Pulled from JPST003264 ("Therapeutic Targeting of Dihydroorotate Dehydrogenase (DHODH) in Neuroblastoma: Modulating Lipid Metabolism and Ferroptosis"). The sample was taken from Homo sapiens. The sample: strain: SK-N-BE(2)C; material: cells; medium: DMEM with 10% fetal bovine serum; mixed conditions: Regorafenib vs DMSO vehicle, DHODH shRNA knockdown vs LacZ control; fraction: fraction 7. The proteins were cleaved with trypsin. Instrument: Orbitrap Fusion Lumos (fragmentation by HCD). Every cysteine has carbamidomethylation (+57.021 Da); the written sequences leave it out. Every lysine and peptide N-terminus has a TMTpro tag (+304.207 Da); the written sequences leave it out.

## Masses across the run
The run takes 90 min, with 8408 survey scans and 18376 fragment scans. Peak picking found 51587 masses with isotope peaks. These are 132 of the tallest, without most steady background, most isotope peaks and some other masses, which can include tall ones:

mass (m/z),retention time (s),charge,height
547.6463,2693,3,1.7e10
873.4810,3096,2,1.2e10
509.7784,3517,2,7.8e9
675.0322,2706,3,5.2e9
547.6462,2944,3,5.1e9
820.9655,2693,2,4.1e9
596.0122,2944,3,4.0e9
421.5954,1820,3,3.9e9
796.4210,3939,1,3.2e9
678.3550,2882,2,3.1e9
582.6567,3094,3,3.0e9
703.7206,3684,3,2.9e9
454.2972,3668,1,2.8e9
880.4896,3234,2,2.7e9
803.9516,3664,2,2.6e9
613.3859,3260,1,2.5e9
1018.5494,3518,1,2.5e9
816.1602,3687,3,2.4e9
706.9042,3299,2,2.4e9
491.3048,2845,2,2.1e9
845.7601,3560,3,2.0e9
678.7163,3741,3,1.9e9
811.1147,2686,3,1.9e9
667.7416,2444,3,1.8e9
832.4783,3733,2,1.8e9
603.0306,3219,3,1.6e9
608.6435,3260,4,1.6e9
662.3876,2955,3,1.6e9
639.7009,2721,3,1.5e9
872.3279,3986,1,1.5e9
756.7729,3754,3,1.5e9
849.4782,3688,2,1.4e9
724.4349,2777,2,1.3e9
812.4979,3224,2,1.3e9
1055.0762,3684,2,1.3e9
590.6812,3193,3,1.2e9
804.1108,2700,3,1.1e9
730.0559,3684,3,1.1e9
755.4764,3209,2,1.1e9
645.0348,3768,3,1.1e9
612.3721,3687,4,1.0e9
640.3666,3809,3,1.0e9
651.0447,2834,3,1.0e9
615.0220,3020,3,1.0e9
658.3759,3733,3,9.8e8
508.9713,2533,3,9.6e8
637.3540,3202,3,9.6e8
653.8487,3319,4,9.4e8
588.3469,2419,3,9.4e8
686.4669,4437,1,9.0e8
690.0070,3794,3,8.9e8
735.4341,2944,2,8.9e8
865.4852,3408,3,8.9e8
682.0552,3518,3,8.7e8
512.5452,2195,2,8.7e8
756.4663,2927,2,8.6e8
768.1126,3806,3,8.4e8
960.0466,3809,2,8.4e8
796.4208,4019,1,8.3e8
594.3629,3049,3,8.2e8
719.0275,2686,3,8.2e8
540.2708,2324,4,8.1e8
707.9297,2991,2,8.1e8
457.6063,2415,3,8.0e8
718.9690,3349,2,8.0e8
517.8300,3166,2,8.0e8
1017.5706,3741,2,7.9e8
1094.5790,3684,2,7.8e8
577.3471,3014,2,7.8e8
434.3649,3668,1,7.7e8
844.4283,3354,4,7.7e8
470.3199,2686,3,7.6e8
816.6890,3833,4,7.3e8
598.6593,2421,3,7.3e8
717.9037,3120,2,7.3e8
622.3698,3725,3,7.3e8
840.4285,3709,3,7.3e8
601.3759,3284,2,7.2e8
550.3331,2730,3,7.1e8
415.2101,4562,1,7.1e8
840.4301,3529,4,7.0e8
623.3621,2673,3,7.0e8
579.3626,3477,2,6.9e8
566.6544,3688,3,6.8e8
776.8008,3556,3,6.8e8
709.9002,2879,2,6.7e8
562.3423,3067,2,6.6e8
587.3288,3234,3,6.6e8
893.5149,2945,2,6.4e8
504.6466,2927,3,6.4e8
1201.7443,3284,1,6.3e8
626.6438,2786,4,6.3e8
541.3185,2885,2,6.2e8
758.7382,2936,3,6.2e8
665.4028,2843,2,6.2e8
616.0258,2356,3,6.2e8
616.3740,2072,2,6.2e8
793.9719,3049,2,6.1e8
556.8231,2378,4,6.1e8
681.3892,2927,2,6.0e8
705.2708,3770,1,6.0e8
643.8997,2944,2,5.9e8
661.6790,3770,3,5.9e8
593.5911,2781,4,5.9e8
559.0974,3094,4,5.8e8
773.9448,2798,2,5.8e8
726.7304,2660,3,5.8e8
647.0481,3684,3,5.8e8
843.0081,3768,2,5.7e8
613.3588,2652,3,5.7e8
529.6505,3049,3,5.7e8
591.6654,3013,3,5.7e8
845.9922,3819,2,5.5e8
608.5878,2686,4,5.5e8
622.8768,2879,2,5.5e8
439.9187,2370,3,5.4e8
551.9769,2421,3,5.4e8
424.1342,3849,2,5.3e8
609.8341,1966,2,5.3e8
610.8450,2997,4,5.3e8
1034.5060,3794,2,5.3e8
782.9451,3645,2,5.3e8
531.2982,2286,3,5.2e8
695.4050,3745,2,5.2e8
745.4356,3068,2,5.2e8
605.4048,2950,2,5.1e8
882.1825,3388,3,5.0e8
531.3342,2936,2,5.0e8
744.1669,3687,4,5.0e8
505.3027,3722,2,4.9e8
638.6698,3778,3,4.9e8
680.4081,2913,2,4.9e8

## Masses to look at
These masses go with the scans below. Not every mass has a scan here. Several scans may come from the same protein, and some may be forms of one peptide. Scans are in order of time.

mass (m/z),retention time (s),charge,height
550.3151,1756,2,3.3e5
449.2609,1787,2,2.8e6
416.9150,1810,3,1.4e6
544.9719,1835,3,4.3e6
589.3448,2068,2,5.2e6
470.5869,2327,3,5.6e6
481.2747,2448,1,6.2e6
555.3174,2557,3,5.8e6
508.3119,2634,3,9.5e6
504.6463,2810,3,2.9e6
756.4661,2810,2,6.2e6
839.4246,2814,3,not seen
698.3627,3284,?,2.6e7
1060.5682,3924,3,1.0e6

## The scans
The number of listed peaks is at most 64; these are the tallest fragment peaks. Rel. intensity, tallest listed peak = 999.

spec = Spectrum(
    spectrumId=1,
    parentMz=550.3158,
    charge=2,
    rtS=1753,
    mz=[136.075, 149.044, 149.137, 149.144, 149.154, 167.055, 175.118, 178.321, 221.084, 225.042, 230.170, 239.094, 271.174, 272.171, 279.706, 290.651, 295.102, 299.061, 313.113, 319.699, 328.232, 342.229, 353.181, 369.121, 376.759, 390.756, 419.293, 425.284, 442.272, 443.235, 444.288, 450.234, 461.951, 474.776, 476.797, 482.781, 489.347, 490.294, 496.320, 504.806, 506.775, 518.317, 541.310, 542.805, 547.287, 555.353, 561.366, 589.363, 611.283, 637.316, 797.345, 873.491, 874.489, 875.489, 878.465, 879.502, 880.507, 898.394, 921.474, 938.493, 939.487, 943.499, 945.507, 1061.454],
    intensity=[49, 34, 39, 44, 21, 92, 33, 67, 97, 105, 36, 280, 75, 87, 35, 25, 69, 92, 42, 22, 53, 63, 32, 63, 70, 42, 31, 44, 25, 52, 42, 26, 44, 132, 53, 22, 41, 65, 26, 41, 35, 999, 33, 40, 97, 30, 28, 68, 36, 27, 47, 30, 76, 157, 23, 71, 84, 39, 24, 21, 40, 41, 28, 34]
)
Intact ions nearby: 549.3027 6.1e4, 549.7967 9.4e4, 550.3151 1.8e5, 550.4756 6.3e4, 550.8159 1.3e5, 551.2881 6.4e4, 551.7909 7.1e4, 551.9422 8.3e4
Potential peptides: none found
Part of the spectrum fits: GQVYTCGHGPGGR/3 at m/z 550.61, with y1 175.12, y5 443.24, b2 490.29, b3 589.36, y7 637.32, y8 797.35, y9 898.39, y10 1061.45

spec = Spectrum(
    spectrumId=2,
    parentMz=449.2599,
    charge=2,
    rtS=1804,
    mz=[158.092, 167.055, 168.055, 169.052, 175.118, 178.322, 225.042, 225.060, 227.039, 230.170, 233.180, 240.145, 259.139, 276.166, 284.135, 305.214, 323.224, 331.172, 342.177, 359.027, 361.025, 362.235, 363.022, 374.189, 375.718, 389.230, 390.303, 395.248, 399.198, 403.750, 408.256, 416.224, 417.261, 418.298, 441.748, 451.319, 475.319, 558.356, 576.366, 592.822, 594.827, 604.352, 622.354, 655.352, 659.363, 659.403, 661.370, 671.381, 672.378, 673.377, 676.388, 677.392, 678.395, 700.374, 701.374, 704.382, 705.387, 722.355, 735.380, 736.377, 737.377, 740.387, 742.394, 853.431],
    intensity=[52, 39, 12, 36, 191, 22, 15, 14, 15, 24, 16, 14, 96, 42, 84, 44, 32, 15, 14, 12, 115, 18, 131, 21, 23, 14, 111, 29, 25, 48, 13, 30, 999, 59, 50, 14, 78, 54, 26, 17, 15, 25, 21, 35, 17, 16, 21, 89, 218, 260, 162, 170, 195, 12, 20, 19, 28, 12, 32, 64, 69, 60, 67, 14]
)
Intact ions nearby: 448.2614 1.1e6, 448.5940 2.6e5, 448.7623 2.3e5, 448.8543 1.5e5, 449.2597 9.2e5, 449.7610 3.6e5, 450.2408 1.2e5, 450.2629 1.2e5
Potential peptides: none found

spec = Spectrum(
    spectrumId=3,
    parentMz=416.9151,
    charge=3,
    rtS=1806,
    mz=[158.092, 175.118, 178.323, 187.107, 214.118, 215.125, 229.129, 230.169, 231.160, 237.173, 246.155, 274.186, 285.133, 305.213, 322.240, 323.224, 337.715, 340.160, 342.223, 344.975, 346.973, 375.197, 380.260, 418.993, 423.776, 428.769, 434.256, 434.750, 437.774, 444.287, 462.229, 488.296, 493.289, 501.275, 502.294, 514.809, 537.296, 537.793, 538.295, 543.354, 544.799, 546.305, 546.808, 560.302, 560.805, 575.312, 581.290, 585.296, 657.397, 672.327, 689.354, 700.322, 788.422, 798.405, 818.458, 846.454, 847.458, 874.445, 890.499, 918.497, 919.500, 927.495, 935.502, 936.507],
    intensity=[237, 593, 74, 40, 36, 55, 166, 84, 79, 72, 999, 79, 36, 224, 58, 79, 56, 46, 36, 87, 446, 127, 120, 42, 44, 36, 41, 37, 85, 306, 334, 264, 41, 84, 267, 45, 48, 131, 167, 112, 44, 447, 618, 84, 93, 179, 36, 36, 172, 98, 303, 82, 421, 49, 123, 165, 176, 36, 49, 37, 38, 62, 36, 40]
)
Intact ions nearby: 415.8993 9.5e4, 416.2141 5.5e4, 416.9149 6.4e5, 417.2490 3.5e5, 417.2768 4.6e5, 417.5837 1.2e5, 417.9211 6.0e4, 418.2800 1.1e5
Potential peptides: {"RVNLSEAR": "99%"}
Source protein: Paired mesoderm homeobox protein 2 (PRRX2, Q99811)
Assignments:
175.12  y1
246.16  y2
375.20  y3
462.23  y4
575.31  y5
689.35  y6
788.42  y7
231.16  b1^2
337.72  b3^2
437.77  b5^2
502.29  b6^2
158.09  y1-NH3
229.13  y2-NH3
672.33  y6-NH3
543.35  b2-NH3
657.40  b3-NH3
428.77  b5-H2O^2
493.29  b6-H2O^2
214.12  internal VN
305.21  tag ion

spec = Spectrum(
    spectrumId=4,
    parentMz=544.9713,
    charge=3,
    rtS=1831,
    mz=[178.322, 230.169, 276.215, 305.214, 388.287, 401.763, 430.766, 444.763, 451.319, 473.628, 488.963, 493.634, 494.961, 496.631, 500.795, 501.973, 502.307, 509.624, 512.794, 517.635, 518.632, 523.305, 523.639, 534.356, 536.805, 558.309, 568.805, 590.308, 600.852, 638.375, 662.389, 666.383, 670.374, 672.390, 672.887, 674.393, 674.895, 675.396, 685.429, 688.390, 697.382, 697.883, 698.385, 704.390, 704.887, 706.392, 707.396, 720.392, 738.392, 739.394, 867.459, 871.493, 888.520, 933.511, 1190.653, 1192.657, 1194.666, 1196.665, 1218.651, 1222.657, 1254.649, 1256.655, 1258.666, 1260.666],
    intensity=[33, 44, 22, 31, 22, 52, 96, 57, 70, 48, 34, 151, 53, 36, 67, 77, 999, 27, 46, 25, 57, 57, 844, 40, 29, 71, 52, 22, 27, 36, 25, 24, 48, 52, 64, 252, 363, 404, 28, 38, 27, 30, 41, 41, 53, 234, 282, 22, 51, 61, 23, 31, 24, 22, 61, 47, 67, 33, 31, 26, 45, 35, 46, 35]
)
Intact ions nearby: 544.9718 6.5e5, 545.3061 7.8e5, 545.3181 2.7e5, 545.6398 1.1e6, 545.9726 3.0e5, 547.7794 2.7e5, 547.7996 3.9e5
Potential peptides: {"RLQGEM(ox)M(ox)K": "90%"}
Source protein: Vesicle-associated membrane protein-associated protein A (VAPA, Q9P0L0)
Assignments:
451.32  y1
888.52  b5
444.76  b5^2
534.36  y2-CH4SO
867.46  y5-CH4SO
685.43  b3-NH3
871.49  b5-NH3
523.64  precursor-CH4SO^3
305.21  tag ion

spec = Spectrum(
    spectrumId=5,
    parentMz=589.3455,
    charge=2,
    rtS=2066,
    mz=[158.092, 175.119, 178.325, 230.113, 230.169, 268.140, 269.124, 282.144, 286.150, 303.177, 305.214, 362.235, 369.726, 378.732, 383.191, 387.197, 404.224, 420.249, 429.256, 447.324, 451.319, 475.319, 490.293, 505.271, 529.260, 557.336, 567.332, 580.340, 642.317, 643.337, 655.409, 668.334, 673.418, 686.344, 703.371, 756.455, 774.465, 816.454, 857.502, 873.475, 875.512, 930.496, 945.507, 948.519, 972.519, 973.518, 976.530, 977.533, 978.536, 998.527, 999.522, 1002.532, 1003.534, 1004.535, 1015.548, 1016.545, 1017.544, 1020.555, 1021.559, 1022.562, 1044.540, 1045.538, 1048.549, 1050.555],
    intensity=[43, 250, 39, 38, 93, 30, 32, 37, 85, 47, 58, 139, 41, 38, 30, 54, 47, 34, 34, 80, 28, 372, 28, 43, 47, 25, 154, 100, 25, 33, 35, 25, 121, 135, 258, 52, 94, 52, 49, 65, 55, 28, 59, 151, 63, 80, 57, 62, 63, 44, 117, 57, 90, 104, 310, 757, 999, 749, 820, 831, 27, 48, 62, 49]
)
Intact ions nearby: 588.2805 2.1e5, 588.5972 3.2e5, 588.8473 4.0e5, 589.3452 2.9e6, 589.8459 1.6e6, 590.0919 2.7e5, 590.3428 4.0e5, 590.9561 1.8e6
Potential peptides: {"GLPTTTQR": "99%"}
Source protein: Isoform 2 of Polyadenylate-binding protein 4 (PABPC4, Q13310-2) (or a close relative)
Assignments:
175.12  y1
303.18  y2
404.22  y3
505.27  y4
703.37  y6
816.45  y7
362.24  b1
475.32  b2
673.42  b4
774.47  b5
875.51  b6
158.09  y1-NH3
286.15  y2-NH3
387.20  y3-NH3
686.34  y6-NH3
655.41  b4-H2O
756.46  b5-H2O
857.50  b6-H2O
447.32  a2
580.34  precursor-H2O^2
529.26  internal PTTTQ
305.21  tag ion

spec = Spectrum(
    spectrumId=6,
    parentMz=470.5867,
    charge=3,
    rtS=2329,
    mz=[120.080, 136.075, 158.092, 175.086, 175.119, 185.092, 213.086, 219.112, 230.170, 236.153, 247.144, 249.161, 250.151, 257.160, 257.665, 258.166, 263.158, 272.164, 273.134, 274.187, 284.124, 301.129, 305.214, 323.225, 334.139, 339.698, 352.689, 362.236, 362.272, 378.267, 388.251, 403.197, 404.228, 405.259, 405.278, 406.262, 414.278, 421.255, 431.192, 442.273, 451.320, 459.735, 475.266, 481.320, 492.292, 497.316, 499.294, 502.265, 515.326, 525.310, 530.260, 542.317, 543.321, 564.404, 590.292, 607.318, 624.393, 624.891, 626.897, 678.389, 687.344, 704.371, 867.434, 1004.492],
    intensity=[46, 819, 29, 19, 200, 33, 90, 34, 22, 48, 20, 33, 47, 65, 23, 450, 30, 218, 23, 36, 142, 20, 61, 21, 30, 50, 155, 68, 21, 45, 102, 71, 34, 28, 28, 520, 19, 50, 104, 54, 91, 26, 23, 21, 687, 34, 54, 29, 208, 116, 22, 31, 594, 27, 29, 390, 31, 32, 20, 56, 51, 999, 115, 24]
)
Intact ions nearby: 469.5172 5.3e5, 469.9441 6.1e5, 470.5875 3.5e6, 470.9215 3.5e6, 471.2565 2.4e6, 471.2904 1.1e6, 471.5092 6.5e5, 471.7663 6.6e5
Potential peptides: {"THYPDAFVR": "99%"}
Source protein: Paired mesoderm homeobox protein 2 (PRRX2, Q99811) (or a close relative)
Assignments:
175.12  y1
274.19  y2
421.26  y3
492.29  y4
607.32  y5
704.37  y6
352.69  y6^2
867.43  y7
1004.49  y8
406.26  b1
543.32  b2
272.16  b2^2
459.74  b5^2
158.09  y1-NH3
257.16  y2-NH3
404.23  y3-NH3
475.27  y4-NH3
590.29  y5-NH3
687.34  y6-NH3
525.31  b2-H2O
263.16  b2-H2O^2
378.27  a1
515.33  a2
678.39  a3
185.09  internal PD-CO
213.09  internal PD
219.11  internal AF
247.14  internal FV
273.13  internal HY-CO
284.12  internal PDA
301.13  internal HY
334.14  internal DAF
431.19  internal PDAF
530.26  internal PDAFV
120.08  immonium F
136.08  immonium Y
305.21  tag ion

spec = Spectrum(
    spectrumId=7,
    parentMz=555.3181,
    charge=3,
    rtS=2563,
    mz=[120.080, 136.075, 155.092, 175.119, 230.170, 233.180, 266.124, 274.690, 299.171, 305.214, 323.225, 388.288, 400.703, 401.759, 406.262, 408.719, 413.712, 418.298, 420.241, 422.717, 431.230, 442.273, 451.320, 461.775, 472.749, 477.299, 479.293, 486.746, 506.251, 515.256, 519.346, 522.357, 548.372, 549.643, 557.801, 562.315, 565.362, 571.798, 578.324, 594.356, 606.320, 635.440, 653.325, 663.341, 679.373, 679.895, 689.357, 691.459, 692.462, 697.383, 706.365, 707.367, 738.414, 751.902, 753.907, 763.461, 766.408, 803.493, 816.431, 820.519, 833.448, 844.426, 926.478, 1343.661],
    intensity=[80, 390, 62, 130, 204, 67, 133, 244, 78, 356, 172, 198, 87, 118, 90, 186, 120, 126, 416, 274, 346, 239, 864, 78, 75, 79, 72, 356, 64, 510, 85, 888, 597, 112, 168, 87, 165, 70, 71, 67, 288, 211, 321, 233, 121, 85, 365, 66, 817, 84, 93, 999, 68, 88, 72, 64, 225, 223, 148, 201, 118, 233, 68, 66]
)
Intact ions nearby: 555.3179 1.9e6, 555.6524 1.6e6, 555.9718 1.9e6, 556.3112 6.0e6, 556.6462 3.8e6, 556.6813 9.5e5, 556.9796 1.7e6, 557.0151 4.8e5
Potential peptides: {"DWTHQGIAK": "99%"}
Source protein: Phosphatidate phosphatase LPIN1 (LPIN1, Q14693) (or a close relative)
Assignments:
451.32  y1
522.36  y2
635.44  y3
692.46  y4
820.52  y5
479.29  y6^2
420.24  b1
606.32  b2
707.37  b3
844.43  b4
422.72  b4^2
486.75  b5^2
515.26  b6^2
571.80  b7^2
803.49  y5-NH3
689.36  b3-H2O
413.71  b4-H2O^2
506.25  b6-H2O^2
578.32  a2
679.37  a3
816.43  a4
549.64  precursor-NH3^3
266.12  internal HQ
299.17  internal QGI
305.21  tag ion

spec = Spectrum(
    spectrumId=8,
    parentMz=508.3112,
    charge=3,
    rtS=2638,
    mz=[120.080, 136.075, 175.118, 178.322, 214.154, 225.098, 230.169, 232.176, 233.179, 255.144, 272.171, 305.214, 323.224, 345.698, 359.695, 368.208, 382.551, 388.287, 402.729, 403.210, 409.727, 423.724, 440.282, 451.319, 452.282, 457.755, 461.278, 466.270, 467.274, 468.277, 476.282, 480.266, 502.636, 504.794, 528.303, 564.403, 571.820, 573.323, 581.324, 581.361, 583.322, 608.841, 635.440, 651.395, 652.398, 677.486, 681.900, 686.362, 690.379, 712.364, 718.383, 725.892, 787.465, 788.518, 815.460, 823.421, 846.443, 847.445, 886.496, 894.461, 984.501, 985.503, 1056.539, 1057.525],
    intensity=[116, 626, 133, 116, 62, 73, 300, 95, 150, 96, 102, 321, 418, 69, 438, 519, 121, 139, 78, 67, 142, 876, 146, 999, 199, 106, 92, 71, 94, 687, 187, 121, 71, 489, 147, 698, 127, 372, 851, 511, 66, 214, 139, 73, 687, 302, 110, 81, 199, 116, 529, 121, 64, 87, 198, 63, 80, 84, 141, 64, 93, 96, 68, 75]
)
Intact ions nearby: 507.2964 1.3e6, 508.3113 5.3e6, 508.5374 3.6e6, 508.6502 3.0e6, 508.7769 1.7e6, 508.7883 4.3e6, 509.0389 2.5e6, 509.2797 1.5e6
Potential peptides: {"FEHQLIK": "99%"}
Source protein: General transcription factor 3C polypeptide 4 (GTF3C4, Q9UKN8)
Assignments:
451.32  y1
564.40  y2
677.49  y3
452.28  b1
581.32  b2
718.38  b3
359.70  b3^2
846.44  b4
423.72  b4^2
480.27  b5^2
788.52  y4-NH3
502.64  precursor-NH3^3
120.08  immonium F
305.21  tag ion
847.45  b4 13C

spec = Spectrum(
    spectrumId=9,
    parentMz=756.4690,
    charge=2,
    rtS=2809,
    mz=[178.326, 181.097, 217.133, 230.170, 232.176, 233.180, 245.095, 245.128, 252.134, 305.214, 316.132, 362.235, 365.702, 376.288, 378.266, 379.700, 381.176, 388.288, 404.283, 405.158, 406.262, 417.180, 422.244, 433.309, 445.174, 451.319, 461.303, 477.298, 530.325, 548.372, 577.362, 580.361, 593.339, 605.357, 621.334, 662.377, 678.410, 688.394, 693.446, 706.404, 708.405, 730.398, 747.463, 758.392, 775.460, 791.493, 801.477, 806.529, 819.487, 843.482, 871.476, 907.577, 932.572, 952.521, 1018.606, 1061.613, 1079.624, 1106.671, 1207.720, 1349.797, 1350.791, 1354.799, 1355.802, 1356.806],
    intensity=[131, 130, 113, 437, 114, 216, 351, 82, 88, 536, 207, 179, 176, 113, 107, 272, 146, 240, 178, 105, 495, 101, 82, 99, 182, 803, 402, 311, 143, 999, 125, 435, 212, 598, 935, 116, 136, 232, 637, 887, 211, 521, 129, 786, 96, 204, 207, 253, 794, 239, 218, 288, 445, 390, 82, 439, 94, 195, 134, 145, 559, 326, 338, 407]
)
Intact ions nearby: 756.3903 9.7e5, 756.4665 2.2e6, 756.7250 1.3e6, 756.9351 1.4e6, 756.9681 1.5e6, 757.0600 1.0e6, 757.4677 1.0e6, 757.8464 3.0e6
Potential peptides: {"TAQTILEK": "99%"}
Source protein: Ribonuclease H2 subunit A (RNASEH2A, O75792)
Assignments:
451.32  y1
580.36  y2
693.45  y3
806.53  y4
907.58  y5
1106.67  y7
406.26  b1
477.30  b2
605.36  b3
706.40  b4
819.49  b5
932.57  b6
1061.61  b7
433.31  y1-H2O
1018.61  y6-NH3
688.39  b4-H2O
801.48  b5-H2O
378.27  a1
577.36  a3
678.41  a4
791.49  a5
747.46  precursor-H2O^2
305.21  tag ion

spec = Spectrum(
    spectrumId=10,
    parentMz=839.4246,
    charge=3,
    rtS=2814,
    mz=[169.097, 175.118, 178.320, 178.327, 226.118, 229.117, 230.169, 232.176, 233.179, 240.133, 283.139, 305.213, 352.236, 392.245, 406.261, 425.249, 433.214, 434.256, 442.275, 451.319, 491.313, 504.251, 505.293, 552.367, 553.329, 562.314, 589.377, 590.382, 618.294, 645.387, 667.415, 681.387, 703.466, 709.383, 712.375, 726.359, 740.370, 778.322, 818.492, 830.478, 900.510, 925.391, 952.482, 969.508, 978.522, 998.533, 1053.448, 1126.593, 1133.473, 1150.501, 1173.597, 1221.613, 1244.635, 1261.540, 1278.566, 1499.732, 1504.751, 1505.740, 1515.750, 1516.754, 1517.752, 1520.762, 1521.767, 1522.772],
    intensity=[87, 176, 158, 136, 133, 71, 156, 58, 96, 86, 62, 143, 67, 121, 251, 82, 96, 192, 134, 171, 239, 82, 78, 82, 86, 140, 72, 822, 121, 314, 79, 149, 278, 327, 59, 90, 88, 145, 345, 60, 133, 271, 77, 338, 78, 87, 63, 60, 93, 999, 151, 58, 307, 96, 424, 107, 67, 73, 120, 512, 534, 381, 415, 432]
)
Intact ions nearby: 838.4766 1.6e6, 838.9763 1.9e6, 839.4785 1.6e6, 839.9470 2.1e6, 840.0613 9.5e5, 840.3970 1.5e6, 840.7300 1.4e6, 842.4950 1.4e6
Potential peptides: {"TPAAPASPAAVPSEGSGGSTTGWR": "60%"}
Source protein: Major centromere autoantigen B (CENPB, P07199), if the peptide is right
Assignments:
175.12  y1
1278.57  y13
406.26  b1
645.39  b4
900.51  b7
1261.54  y13-NH3
305.21  tag ion

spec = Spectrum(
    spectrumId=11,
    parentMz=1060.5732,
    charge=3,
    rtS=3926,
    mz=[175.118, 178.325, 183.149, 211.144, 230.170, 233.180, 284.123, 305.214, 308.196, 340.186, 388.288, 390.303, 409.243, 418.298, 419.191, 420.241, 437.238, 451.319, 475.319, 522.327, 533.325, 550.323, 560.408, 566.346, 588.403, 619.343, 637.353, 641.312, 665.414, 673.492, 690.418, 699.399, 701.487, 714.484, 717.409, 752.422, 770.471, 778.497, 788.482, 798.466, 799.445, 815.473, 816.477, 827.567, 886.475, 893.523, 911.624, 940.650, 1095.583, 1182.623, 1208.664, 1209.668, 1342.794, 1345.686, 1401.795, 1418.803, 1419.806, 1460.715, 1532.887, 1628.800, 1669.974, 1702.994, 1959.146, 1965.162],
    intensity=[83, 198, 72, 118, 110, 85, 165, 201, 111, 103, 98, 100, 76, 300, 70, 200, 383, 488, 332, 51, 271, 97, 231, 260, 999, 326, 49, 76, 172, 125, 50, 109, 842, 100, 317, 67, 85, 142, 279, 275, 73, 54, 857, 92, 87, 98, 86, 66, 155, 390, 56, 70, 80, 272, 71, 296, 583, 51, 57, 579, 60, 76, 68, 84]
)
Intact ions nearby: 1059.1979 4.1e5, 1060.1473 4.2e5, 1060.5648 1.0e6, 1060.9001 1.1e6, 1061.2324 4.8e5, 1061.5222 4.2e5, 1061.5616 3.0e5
Potential peptides: {"DLPSVPPLELSVPADYPAQSPLWIDR": "90%"}
Source protein: Mediator of RNA polymerase II transcription subunit 15 (MED15, Q96RN5)
Assignments:
175.12  y1
799.45  y6
886.48  y7
1182.62  y10
1345.69  y11
1460.72  y12
1628.80  y14
420.24  b1
533.33  b2
717.41  b4
816.48  b5
699.40  b4-H2O
798.47  b5-H2O
788.48  a5
284.12  internal PAD
308.20  internal PPL
340.19  internal PLE
437.24  internal PPLE
550.32  internal PPLEL
637.35  internal PPLELS
305.21  tag ion

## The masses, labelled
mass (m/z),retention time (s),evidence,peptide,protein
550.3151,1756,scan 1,unknown,-
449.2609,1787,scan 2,unknown,-
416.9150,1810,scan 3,RVNLSEAR,PRRX2
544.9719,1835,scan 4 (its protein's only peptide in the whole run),RLQGEM(ox)M(ox)K,VAPA (rests on one peptide)
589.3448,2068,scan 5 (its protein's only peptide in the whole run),GLPTTTQR,PABPC4 (or a close relative) (rests on one peptide)
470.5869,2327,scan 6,THYPDAFVR,PRRX2 (or a close relative)
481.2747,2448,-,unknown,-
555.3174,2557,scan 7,DWTHQGIAK,LPIN1 (or a close relative)
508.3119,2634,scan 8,FEHQLIK,GTF3C4
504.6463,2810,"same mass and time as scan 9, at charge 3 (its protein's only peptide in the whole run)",TAQTILEK,RNASEH2A (rests on one peptide)
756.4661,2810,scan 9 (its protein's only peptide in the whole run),TAQTILEK,RNASEH2A (rests on one peptide)
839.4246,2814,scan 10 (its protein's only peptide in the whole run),TPAAPASPAAVPSEGSGGSTTGWR (uncertain),"CENPB, if the peptide is right (rests on one peptide)"
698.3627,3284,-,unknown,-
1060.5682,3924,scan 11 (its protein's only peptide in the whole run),DLPSVPPLELSVPADYPAQSPLWIDR,MED15 (rests on one peptide)

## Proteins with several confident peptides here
- Scans 3 and 6: 2 peptides of Paired mesoderm homeobox protein 2 (PRRX2, Q99811). These scans cover residues 126-134 and 140-147 of its 253 residues. 1 of the peptides could also come from a close relative.